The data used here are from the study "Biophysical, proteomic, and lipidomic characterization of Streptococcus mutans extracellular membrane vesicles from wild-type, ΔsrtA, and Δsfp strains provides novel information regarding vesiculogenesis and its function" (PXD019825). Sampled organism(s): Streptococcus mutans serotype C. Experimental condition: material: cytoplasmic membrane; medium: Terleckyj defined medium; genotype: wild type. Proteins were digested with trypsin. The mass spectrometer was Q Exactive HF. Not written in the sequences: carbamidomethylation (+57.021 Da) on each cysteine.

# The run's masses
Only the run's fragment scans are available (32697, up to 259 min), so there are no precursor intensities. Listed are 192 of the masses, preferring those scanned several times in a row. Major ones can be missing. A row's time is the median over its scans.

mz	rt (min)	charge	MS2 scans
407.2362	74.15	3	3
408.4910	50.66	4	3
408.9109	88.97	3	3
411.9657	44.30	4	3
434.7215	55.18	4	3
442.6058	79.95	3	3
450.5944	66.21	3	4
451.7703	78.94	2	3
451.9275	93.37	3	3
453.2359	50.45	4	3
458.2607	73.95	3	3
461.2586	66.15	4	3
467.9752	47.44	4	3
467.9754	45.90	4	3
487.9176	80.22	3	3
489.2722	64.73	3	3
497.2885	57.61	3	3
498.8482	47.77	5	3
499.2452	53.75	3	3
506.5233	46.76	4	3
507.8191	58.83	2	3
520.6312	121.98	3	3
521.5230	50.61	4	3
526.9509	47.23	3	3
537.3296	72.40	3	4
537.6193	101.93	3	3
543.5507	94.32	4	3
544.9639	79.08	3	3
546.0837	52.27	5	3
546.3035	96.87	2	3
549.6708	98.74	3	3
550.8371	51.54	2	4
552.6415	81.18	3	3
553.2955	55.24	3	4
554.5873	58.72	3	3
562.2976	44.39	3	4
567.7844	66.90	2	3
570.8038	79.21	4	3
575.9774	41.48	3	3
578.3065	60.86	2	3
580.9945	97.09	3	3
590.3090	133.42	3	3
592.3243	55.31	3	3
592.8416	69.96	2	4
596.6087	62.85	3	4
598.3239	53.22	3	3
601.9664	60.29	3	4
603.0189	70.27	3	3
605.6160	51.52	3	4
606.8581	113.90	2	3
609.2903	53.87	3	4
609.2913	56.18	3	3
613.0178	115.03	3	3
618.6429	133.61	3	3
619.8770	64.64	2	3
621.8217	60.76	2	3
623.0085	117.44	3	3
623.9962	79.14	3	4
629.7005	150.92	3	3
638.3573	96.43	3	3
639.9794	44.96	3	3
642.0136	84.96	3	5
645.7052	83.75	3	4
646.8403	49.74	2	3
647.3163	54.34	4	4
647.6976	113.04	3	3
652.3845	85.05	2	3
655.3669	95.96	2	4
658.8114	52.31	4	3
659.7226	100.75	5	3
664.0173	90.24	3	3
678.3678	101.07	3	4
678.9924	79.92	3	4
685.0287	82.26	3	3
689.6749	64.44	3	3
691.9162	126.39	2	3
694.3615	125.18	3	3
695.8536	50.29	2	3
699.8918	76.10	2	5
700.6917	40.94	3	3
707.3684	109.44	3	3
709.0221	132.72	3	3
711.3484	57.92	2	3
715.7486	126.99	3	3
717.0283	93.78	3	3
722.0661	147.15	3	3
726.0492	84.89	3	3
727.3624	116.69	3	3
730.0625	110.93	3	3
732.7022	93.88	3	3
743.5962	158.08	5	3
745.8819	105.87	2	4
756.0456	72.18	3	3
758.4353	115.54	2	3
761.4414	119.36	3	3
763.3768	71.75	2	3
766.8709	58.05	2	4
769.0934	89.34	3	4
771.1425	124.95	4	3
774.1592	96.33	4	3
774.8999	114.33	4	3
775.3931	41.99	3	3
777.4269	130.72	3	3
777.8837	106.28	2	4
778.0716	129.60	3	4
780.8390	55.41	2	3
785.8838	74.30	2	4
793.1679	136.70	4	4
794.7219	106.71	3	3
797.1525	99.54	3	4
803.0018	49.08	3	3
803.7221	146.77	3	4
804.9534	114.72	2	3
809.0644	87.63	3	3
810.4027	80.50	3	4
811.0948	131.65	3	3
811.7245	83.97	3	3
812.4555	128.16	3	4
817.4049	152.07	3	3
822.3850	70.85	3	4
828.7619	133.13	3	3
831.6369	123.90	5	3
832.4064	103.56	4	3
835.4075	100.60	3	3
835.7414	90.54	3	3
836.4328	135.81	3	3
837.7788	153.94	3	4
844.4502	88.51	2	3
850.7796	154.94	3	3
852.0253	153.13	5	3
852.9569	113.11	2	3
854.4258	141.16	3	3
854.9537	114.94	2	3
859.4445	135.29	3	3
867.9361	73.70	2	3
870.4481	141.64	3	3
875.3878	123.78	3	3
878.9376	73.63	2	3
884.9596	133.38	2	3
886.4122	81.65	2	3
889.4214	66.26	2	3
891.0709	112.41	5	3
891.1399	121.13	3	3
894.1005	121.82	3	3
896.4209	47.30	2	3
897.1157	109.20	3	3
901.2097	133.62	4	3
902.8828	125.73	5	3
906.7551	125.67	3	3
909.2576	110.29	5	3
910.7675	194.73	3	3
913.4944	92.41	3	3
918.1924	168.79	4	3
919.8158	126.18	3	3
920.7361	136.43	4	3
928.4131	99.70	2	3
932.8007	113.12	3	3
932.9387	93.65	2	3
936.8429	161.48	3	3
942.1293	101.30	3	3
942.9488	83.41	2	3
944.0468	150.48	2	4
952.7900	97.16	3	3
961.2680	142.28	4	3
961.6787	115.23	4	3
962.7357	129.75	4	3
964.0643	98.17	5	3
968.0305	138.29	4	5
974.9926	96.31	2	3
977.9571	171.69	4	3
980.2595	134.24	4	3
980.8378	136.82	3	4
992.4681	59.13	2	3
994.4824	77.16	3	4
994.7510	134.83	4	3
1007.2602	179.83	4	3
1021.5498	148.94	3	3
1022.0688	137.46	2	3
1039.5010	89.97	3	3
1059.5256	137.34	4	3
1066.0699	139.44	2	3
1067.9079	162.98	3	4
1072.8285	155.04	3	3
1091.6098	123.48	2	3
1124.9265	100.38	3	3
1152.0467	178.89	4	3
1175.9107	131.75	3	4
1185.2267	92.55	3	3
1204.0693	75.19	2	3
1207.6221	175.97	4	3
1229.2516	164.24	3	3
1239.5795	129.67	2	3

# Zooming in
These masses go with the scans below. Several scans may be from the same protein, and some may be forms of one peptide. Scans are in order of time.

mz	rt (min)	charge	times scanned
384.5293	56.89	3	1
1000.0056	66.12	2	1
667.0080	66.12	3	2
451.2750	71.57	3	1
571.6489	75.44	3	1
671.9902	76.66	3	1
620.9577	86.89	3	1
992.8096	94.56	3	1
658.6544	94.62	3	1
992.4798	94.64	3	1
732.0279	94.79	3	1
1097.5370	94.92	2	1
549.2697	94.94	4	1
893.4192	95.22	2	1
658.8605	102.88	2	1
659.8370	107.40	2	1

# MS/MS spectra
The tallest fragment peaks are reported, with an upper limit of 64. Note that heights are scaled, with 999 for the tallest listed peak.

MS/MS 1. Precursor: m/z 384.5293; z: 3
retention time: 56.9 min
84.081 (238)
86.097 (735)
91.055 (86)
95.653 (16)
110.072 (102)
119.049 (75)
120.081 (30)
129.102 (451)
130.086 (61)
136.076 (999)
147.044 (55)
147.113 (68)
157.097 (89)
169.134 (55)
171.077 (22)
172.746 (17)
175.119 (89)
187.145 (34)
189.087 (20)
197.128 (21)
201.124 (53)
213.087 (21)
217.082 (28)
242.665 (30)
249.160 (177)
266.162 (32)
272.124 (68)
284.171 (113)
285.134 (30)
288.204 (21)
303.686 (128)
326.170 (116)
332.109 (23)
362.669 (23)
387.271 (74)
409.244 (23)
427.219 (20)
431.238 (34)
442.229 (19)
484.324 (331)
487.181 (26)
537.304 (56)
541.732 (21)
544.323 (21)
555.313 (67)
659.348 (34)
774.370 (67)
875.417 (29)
Peak assignments: 84.08 [Imm-K-NH3]; 86.10 [Imm-L/I]; 110.07 [Imm-H]; 120.08 [Imm-F]; 129.10 [y_1-H2O]; 130.09 [y_1-NH3]; 136.08 [Imm-Y]; 147.11 [y_1]; 189.09 [internal TD-CO]; 217.08 [internal TD]; 249.16 [a_2]; 266.16 [y_2-H2O]; 284.17 [y_2]; 285.13 [internal FH]; 332.11 [internal TDD]; 431.24 [y_3]; 544.32 [y_4]; 659.35 [y_5]; 774.37 [y_6]; 875.42 [y_7]
Ranked matches:
1. YLTDDLFHK (0.99)
From: GNAT family N-acetyltransferase (IGS65_000140, A0AAX1K2C2)

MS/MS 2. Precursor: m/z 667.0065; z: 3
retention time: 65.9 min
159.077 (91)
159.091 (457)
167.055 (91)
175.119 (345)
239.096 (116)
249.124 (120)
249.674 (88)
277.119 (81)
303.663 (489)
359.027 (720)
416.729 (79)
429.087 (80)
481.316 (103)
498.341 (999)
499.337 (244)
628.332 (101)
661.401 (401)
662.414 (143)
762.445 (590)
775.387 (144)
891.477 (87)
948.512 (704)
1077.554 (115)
Peak assignments: 175.12 [y_1]; 249.12 [internal EF-CO]; 249.67 [y_4(2+)]; 277.12 [internal EF]; 481.32 [y_4-NH3]; 498.34 [y_4]; 628.33 [b_6-H2O]; 661.40 [y_5]; 762.45 [y_6]; 775.39 [b_7]; 891.48 [y_7]; 948.51 [y_8]; 1077.55 [y_9]
Ranked matches:
1. TSKETVEFEGETYPLIR (0.99)
From: Large ribosomal subunit protein bL31B (rpmE2, Q8DTN5)

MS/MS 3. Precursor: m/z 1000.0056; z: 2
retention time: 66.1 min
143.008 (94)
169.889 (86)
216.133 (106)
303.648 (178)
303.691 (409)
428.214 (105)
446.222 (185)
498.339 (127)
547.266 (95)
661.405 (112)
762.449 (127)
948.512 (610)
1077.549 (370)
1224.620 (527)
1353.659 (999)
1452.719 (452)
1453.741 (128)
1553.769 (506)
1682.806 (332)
Same neutral mass as scan 2, in a different charge state and at about the same time. The peaks in common include scan 2's y_4, y_5, y_6, y_8 and y_9.
Peak assignments: 216.13 [internal SK]; 428.21 [b_4-H2O]; 446.22 [b_4]; 498.34 [y_4]; 547.27 [b_5]; 661.41 [y_5]; 762.45 [y_6]; 948.51 [y_8]; 1077.55 [y_9]; 1224.62 [y_10]; 1353.66 [y_11]; 1452.72 [y_12]; 1553.77 [y_13]; 1682.81 [y_14]
Ranked matches:
1. TSKETVEFEGETYPLIR (0.99)
From: Large ribosomal subunit protein bL31B (rpmE2, Q8DTN5)

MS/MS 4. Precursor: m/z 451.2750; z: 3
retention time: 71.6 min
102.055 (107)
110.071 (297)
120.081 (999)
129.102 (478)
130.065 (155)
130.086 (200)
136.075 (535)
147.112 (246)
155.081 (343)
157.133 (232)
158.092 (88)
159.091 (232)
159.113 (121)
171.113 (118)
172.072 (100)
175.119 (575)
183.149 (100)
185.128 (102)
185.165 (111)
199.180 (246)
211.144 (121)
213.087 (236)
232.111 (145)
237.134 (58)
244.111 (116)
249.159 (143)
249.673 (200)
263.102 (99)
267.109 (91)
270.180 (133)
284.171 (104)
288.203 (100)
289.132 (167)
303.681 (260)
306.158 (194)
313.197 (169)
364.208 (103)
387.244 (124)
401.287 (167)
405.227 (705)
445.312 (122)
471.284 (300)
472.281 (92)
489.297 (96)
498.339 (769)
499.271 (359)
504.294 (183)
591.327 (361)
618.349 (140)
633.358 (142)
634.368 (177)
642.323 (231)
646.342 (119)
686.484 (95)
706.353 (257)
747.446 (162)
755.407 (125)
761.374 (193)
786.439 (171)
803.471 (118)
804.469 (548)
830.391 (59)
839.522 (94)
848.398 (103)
Peak assignments: 102.06 [Imm-E]; 110.07 [Imm-H]; 136.08 [Imm-Y]; 158.09 [y_1-NH3]; 175.12 [y_1]; 249.16 [a_2]; 249.67 [y_4(2+)]; 288.20 [y_2]; 401.29 [y_3]; 498.34 [y_4]; 642.32 [b_5]; 755.41 [b_6]
Ranked matches:
1. YIVHELVPLIR (0.99)
From: Esterase family protein (IGS65_001750, A0AAX1K3E0)
Probably co-isolated: RVGWFDSVVMR/3 at m/z 451.23, with 306.16 [y_2]; 313.20 [b_3]; 405.23 [y_3]; 504.29 [y_4]; 591.33 [y_5]; 646.34 [b_5]; 706.35 [y_6]; 761.37 [b_6]; 848.40 [b_7]

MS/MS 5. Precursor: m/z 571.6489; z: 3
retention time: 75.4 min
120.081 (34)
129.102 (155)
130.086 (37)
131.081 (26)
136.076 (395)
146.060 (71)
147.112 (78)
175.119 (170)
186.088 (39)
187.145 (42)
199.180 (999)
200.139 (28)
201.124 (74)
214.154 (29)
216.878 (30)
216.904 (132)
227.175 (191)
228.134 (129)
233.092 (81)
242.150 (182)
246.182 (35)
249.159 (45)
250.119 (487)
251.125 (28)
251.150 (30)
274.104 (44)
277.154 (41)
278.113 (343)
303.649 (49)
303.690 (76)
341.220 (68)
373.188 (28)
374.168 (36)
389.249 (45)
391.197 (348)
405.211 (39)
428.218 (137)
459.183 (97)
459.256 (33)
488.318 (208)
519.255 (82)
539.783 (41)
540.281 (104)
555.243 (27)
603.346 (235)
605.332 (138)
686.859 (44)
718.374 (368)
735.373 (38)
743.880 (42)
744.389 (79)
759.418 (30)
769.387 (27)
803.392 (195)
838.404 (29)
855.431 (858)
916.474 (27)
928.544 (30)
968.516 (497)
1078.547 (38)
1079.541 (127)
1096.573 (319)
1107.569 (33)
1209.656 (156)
Peak assignments: 136.08 [Imm-Y]; 175.12 [y_1]; 199.18 [a_2]; 200.14 [internal IN-CO]; 201.12 [internal VT]; 214.15 [internal LQ-CO]; 227.18 [b_2]; 228.13 [internal IN]; 242.15 [internal LQ]; 249.16 [internal YL-CO]; 250.12 [internal NY-CO]; 251.15 [internal IH]; 277.15 [internal YL]; 278.11 [internal NY]; 341.22 [b_3]; 389.25 [y_3]; 391.20 [internal INY]; 405.21 [internal YLQ]; 428.22 [y_7(2+)]; 488.32 [y_4]; 519.26 [internal NYLQ]; 539.78 [y_9-H2O(2+)]; 540.28 [y_9-NH3(2+)]; 603.35 [y_5]; 605.33 [y_10(2+)]; 686.86 [y_11(2+)]; 718.37 [y_6]; 735.37 [y_12-NH3(2+)]; 743.88 [y_12(2+)]; 838.40 [y_7-NH3]; 855.43 [y_7]; 968.52 [y_8]; 1079.54 [y_9-NH3]; 1096.57 [y_9]; 1209.66 [y_10]
Ranked matches:
1. LINYLQIHDDVTLR (0.99)
From: DUF1803 domain-containing protein (IGS65_000345, A0AAX1K2H4)

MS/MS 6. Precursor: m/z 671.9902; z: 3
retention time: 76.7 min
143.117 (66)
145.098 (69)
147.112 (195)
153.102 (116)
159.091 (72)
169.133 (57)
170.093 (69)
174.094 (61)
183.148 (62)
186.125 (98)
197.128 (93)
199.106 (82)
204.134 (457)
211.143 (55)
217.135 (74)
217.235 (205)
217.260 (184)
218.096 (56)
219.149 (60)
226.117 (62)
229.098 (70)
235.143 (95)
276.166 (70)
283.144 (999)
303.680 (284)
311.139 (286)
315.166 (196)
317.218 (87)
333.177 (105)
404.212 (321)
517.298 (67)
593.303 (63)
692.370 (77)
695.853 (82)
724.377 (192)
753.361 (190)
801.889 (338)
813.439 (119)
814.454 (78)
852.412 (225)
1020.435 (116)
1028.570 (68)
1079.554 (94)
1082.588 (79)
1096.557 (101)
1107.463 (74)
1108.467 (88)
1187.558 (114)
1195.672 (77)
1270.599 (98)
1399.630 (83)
Peak assignments: 147.11 [y_1]; 159.09 [Imm-W]; 186.13 [y_2-H2O]; 199.11 [internal TP]; 204.13 [y_2]; 283.14 [a_2]; 311.14 [b_2]; 315.17 [y_3-H2O]; 333.18 [y_3]; 404.21 [y_4]; 517.30 [y_5]; 695.85 [y_12(2+)]; 753.36 [y_13(2+)]; 801.89 [y_14(2+)]; 852.41 [y_15(2+)]
Ranked matches:
1. FYTPDSLDRESWLAEGK (0.99)
From: Esterase family protein (IGS65_001750, A0AAX1K3E0)

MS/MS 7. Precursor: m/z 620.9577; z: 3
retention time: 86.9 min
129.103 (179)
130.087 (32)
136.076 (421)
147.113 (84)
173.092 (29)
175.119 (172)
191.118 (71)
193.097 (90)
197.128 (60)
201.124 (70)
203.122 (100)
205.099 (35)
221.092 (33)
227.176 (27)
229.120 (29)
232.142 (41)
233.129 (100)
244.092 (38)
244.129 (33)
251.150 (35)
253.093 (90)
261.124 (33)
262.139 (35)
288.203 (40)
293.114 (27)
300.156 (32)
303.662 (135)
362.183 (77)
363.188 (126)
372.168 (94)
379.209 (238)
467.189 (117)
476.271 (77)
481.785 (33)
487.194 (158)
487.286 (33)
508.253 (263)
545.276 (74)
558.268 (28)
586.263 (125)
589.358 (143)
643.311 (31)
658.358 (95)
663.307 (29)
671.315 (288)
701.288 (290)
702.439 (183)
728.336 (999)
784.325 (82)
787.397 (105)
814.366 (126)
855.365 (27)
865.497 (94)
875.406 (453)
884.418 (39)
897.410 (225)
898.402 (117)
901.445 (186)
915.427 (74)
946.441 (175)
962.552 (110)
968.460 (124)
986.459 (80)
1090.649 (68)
Peak assignments: 136.08 [Imm-Y]; 173.09 [internal TA]; 175.12 [y_1]; 193.10 [internal GY-CO]; 201.12 [internal DL-CO]; 205.10 [internal FG]; 221.09 [internal GY]; 229.12 [internal DL]; 232.14 [y_2]; 253.09 [internal HD]; 293.11 [internal YE]; 362.18 [y_3-NH3]; 372.17 [b_3]; 379.21 [y_3]; 467.19 [internal HDVD]; 487.19 [b_4]; 508.25 [y_4]; 558.27 [b_10-H2O(2+)]; 586.26 [b_5]; 671.32 [y_5]; 701.29 [b_6]; 728.34 [y_6]; 814.37 [b_7]; 875.41 [y_7]; 897.41 [b_8-H2O]; 915.43 [b_8]; 946.44 [y_8]; 968.46 [b_9-H2O]; 986.46 [b_9]
Ranked matches:
1. AYHDVDLTAFGYEFGR (0.99)
From: adenosylhomocysteine nucleosidase (IGS65_000600, A0AAX1K3F0)

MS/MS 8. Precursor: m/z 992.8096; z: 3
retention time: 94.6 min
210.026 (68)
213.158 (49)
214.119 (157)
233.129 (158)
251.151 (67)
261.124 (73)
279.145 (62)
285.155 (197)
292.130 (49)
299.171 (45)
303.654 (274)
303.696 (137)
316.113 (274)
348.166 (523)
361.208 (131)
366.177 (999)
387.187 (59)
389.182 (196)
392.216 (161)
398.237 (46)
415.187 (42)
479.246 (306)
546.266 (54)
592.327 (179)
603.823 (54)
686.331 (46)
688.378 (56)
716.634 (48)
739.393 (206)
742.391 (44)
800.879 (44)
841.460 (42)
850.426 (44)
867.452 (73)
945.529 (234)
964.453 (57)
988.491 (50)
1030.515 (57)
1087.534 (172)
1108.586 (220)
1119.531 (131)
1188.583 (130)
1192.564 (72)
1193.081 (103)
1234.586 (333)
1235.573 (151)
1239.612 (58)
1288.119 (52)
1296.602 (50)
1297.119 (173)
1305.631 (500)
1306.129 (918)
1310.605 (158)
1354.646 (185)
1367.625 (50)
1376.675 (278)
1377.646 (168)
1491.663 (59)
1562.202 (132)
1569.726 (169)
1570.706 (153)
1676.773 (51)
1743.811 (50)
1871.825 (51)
Peak assignments: none made
Ranked matches: not identified

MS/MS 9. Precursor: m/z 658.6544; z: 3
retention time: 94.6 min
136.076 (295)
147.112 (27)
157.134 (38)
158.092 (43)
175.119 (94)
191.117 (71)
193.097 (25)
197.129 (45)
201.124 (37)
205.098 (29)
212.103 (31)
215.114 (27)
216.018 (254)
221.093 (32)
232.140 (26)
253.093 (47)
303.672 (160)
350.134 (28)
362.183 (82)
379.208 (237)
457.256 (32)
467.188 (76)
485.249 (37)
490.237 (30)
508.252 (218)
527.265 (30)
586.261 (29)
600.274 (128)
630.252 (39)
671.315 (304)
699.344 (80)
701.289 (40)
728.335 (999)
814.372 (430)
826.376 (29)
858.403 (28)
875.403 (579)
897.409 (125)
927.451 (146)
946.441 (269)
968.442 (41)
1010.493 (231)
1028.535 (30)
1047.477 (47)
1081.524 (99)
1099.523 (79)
Relative to scan 7, the neutral mass is about 113.09 Da heavier. Shared peaks include scan 7's y_1, y_2, y_3, y_4, y_5, y_6, y_7 and y_8. Moved by the same mass: that scan's b_3 to 485.25 (b_4 here), b_4 to 600.27 (b_5 here), b_5 to 699.34 (b_6 here), b_6 to 814.37 (b_7 here), b_7 to 927.45 (b_8 here).
Peak assignments: 136.08 [Imm-Y]; 157.13 [a_2]; 158.09 [y_1-NH3]; 175.12 [y_1]; 193.10 [internal GY-CO]; 205.10 [internal FG]; 215.11 [y_2-NH3]; 221.09 [internal GY]; 232.14 [y_2]; 253.09 [internal HD]; 350.13 [internal GYE]; 362.18 [y_3-NH3]; 379.21 [y_3]; 457.26 [a_4]; 467.19 [internal HDVD]; 485.25 [b_4]; 490.24 [y_4-H2O]; 508.25 [y_4]; 600.27 [b_5]; 671.32 [y_5]; 699.34 [b_6]; 728.34 [y_6]; 814.37 [b_7]; 875.40 [y_7]; 927.45 [b_8]; 946.44 [y_8]; 1010.49 [b_9-H2O]; 1047.48 [y_9]; 1081.52 [b_10-H2O]
Ranked matches:
1. LAYHDVDLTAFGYEFGR (0.99)
From: adenosylhomocysteine nucleosidase (IGS65_000600, A0AAX1K3F0)

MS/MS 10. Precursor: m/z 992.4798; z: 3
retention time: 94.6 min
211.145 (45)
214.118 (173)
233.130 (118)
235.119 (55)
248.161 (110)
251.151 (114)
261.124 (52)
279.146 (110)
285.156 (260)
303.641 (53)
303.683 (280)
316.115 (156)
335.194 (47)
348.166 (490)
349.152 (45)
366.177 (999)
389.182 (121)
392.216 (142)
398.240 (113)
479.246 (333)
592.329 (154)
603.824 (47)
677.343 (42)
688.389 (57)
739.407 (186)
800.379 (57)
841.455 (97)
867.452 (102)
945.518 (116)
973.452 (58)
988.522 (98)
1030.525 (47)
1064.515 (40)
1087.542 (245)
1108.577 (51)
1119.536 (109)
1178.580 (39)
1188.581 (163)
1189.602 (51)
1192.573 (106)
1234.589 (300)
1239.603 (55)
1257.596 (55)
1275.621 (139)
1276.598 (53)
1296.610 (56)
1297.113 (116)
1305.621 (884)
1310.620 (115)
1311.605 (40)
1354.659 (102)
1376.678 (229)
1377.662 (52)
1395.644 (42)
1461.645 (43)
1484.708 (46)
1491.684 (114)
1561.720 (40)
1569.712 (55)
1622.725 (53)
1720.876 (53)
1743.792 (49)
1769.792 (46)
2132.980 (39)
Peak assignments: 235.12 [internal HP]; 248.16 [y_2]; 251.15 [internal IH]; 335.19 [y_3]; 348.17 [b_3-H2O]; 349.15 [internal GYQ]; 366.18 [b_3]; 392.22 [y_4]; 479.25 [y_5]; 592.33 [y_6]; 603.82 [b_10(2+)]; 677.34 [b_11(2+)]; 739.41 [y_7]; 800.38 [b_13(2+)]; 867.45 [y_8]; 973.45 [b_17(2+)]; 1030.53 [y_9]; 1087.54 [y_10]; 1188.58 [y_11]; 1189.60 [b_10-NH3]; 1192.57 [b_20(2+)]; 1257.60 [y_12-H2O]; 1275.62 [y_12]; 1296.61 [y_23-H2O(2+)]; 1297.11 [y_23-NH3(2+)]; 1305.62 [y_23(2+)]; 1376.68 [y_13]; 1484.71 [b_12]; 1491.68 [y_14]; 1622.73 [y_15]; 1769.79 [y_16]
Ranked matches:
1. DIHPEYRPVVFMDTSTGYQFLSGSTK (0.99)
From: Large ribosomal subunit protein bL31B (rpmE2, Q8DTN5)
Probably co-isolated: AEDVSQDMYGSIDLVVDK/2 at m/z 992.46, with 316.12 [b_3]; 688.39 [y_6]; 945.52 [y_9]; 1354.66 [y_12]

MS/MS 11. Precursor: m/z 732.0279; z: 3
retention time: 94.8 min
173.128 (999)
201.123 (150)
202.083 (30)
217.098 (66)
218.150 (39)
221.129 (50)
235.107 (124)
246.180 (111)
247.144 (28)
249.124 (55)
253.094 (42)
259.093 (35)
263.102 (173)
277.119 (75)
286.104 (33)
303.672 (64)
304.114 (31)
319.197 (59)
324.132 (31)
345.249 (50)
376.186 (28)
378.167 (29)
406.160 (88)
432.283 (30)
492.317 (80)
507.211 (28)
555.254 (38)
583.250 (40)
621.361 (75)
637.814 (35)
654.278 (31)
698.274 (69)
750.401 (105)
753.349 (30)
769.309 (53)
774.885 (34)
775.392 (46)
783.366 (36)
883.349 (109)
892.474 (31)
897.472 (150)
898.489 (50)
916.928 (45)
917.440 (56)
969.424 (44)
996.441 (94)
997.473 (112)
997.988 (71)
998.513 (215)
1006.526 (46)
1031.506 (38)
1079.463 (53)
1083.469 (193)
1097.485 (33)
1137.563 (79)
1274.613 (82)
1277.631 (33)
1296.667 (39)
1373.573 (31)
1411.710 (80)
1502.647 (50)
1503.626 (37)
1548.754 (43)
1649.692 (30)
Peak assignments: 173.13 [y_3(2+)]; 201.12 [b_2]; 221.13 [internal TF-CO]; 246.18 [y_2]; 247.14 [internal FV]; 249.12 [internal TF]; 253.09 [internal HD]; 259.09 [internal EE]; 277.12 [internal FE]; 286.10 [internal SDT-H2O]; 304.11 [internal SDT]; 324.13 [internal AHD]; 345.25 [y_3]; 376.19 [internal EFV]; 378.17 [internal TFE]; 406.16 [internal FEE]; 492.32 [y_4]; 507.21 [internal TFEE]; 621.36 [y_5]; 750.40 [y_6]; 774.89 [y_13(2+)]; 775.39 [y_13(2+) isotope]; 783.37 [b_8]; 897.47 [y_7]; 969.42 [b_10]; 997.47 [y_18(2+)]; 998.51 [y_8]; 1083.47 [b_11]; 1296.67 [y_11]; 1411.71 [y_12]; 1548.75 [y_13]
Ranked matches:
1. SISDTAAHDANITFEEFVVK (0.99)
From: adenosylhomocysteine nucleosidase (IGS65_000600, A0AAX1K3F0)

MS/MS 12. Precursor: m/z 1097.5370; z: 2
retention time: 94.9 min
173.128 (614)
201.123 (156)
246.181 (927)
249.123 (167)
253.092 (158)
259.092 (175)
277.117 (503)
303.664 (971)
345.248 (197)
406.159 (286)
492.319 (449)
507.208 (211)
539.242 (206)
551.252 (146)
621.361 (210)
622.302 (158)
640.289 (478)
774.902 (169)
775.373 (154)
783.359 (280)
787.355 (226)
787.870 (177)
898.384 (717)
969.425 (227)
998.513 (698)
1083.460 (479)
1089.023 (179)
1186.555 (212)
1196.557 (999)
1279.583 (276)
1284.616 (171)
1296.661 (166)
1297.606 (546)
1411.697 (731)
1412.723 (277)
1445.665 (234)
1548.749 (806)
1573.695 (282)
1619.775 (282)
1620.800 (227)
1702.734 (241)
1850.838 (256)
Same neutral mass as scan 11, at another charge and at about the same time. Recurring here: that scan's y_3, y_4, y_5, y_8, y_11, y_12, y_13 and y_13(2+).
Peak assignments: 173.13 [a_2]; 201.12 [b_2]; 246.18 [y_2]; 249.12 [internal TF]; 253.09 [internal HD]; 259.09 [internal EE]; 277.12 [internal FE]; 345.25 [y_3]; 406.16 [internal FEE]; 492.32 [y_4]; 507.21 [internal TFEE]; 621.36 [y_5]; 640.29 [b_13-H2O(2+)]; 774.90 [y_13(2+)]; 783.36 [b_8]; 787.36 [b_15(2+)]; 898.38 [b_9]; 969.43 [b_10]; 998.51 [y_8]; 1083.46 [b_11]; 1089.02 [prec-NH3(2+)]; 1196.56 [b_12]; 1279.58 [b_13-H2O]; 1296.66 [y_11]; 1297.61 [b_13]; 1411.70 [y_12]; 1548.75 [y_13]; 1573.70 [b_15]; 1619.78 [y_14]; 1702.73 [b_16]
Ranked matches:
1. SISDTAAHDANITFEEFVVK (0.99)
From: adenosylhomocysteine nucleosidase (IGS65_000600, A0AAX1K3F0)

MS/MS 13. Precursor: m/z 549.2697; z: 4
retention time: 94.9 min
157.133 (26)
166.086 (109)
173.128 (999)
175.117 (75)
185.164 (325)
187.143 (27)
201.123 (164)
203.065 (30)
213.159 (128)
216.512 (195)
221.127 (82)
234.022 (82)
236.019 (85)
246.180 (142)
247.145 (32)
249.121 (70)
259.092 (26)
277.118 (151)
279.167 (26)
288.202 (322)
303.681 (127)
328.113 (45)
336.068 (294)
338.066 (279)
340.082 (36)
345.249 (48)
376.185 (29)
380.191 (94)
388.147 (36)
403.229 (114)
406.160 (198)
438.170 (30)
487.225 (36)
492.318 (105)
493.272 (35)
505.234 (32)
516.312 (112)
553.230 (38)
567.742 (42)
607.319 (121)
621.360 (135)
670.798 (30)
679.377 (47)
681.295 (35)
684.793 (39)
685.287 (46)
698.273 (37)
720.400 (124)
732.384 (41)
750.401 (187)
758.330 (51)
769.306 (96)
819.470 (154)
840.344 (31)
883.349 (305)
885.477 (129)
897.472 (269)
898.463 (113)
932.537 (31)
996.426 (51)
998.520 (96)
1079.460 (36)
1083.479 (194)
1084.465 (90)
The same neutral mass as scan 12, in a different charge state and at about the same time. Recurring here: scan 12's b_2, b_11, y_2, y_3, y_4, y_5 and y_8.
Peak assignments: 173.13 [y_3(2+)]; 201.12 [b_2]; 246.18 [y_2]; 345.25 [y_3]; 376.19 [internal EFV]; 388.15 [internal FEE-H2O]; 406.16 [internal FEE]; 438.17 [internal HDAN]; 492.32 [y_4]; 553.23 [internal FEEF]; 621.36 [y_5]; 732.38 [y_6-H2O]; 750.40 [y_6]; 897.47 [y_7]; 998.52 [y_8]; 1083.48 [b_11]
Ranked matches:
1. SISDTAAHDANITFEEFVVK (0.90)
From: adenosylhomocysteine nucleosidase (IGS65_000600, A0AAX1K3F0)

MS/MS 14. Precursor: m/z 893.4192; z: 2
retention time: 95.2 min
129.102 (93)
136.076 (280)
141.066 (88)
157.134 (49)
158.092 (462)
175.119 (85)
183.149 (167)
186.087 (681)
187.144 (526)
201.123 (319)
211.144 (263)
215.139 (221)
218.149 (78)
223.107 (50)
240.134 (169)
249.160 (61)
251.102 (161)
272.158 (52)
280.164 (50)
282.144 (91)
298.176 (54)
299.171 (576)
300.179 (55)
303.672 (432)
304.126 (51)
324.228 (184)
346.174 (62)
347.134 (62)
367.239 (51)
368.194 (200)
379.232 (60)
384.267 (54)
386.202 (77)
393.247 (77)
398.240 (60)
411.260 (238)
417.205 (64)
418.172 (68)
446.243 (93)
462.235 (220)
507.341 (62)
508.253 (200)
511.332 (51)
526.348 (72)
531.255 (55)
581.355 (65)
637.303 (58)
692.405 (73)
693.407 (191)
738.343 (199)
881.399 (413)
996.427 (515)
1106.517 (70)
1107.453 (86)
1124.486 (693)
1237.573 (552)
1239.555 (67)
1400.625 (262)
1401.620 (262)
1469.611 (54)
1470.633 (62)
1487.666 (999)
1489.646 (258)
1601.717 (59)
Peak assignments: none made
Ranked matches: not identified

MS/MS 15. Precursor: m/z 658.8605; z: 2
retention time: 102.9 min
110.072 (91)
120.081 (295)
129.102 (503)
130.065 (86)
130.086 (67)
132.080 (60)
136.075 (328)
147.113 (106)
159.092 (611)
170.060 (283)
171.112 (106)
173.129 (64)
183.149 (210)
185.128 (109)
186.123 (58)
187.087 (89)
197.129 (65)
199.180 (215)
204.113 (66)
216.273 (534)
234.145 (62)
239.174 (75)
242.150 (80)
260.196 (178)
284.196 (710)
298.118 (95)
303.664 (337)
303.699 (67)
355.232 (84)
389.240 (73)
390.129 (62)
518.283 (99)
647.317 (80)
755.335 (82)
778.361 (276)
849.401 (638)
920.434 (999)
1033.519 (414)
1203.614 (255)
Peak assignments: 129.10 [y_1-H2O]; 130.09 [y_1-NH3]; 147.11 [y_1]; 171.11 [b_2]; 185.13 [internal IA]; 260.20 [y_2]; 284.20 [b_3]; 355.23 [internal GIIA]; 389.24 [y_3]; 390.13 [internal MEE]; 518.28 [y_4]; 647.32 [y_5]; 778.36 [y_6]; 849.40 [y_7]; 920.43 [y_8]; 1033.52 [y_9]; 1203.61 [y_11]
Ranked matches:
1. IGIIAAMEEELK (0.99)
From: adenosylhomocysteine nucleosidase (IGS65_000600, A0AAX1K3F0)

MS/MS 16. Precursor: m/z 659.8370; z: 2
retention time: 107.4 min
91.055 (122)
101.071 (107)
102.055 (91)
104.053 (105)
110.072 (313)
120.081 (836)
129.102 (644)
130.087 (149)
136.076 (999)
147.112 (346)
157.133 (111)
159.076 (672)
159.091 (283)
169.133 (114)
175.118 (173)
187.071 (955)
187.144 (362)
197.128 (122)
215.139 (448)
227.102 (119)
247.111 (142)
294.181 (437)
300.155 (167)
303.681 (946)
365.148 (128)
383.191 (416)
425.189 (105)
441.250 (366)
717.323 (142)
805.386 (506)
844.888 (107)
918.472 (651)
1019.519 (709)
Peak assignments: 120.08 [Imm-F]; 129.10 [y_1-H2O]; 130.09 [y_1-NH3]; 136.08 [Imm-Y]; 147.11 [y_1]; 159.08 [a_2]; 187.07 [b_2]; 187.14 [internal LT-CO]; 197.13 [internal LT-H2O]; 215.14 [internal LT]; 294.18 [y_2]; 300.16 [b_3]; 365.15 [internal SNY]; 383.19 [b_4-H2O]; 441.25 [y_3]; 805.39 [y_6]; 918.47 [y_7]; 1019.52 [y_8]
Ranked matches:
1. DALTLSNYFFK (0.99)
From: DUF1803 domain-containing protein (IGS65_000345, A0AAX1K2H4)

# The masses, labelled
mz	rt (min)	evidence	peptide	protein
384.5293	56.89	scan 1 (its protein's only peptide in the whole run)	YLTDDLFHK	GNAT family N-acetyltransferase (A0AAX1K2C2) (rests on one peptide)
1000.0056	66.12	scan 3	TSKETVEFEGETYPLIR	rpmE2
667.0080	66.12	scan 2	TSKETVEFEGETYPLIR	rpmE2
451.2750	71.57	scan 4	YIVHELVPLIR	Esterase family protein (A0AAX1K3E0)
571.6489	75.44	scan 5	LINYLQIHDDVTLR	DUF1803 domain-containing protein (A0AAX1K2H4)
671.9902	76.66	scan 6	FYTPDSLDRESWLAEGK	Esterase family protein (A0AAX1K3E0)
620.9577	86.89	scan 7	AYHDVDLTAFGYEFGR	adenosylhomocysteine nucleosidase (A0AAX1K3F0)
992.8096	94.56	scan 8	unlabelled	-
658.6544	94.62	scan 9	LAYHDVDLTAFGYEFGR	adenosylhomocysteine nucleosidase (A0AAX1K3F0)
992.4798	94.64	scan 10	DIHPEYRPVVFMDTSTGYQFLSGSTK	rpmE2
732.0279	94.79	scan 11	SISDTAAHDANITFEEFVVK	adenosylhomocysteine nucleosidase (A0AAX1K3F0)
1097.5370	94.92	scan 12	SISDTAAHDANITFEEFVVK	adenosylhomocysteine nucleosidase (A0AAX1K3F0)
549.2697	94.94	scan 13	SISDTAAHDANITFEEFVVK	adenosylhomocysteine nucleosidase (A0AAX1K3F0)
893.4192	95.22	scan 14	unlabelled	-
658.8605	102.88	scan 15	IGIIAAMEEELK	adenosylhomocysteine nucleosidase (A0AAX1K3F0)
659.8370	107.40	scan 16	DALTLSNYFFK	DUF1803 domain-containing protein (A0AAX1K2H4)

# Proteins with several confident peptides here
- Scans 2, 3 and 10: 2 peptides of Large ribosomal subunit protein bL31B (rpmE2, Q8DTN5). These scans cover residues 4-46 of its 80 residues.
- Scans 4 and 6: 2 peptides of Esterase family protein (IGS65_001750, A0AAX1K3E0). These scans cover residues 62-78 and 93-103 of its 250 residues.
- Scans 5 and 16: 2 peptides of DUF1803 domain-containing protein (IGS65_000345, A0AAX1K2H4). These scans cover residues 19-32 and 122-132 of its 216 residues.
- Scans 7, 9, 11, 12, 13 and 15: 4 peptides of adenosylhomocysteine nucleosidase (IGS65_000600, A0AAX1K3F0). These scans cover residues 3-14, 95-111 and 194-213 of its 230 residues.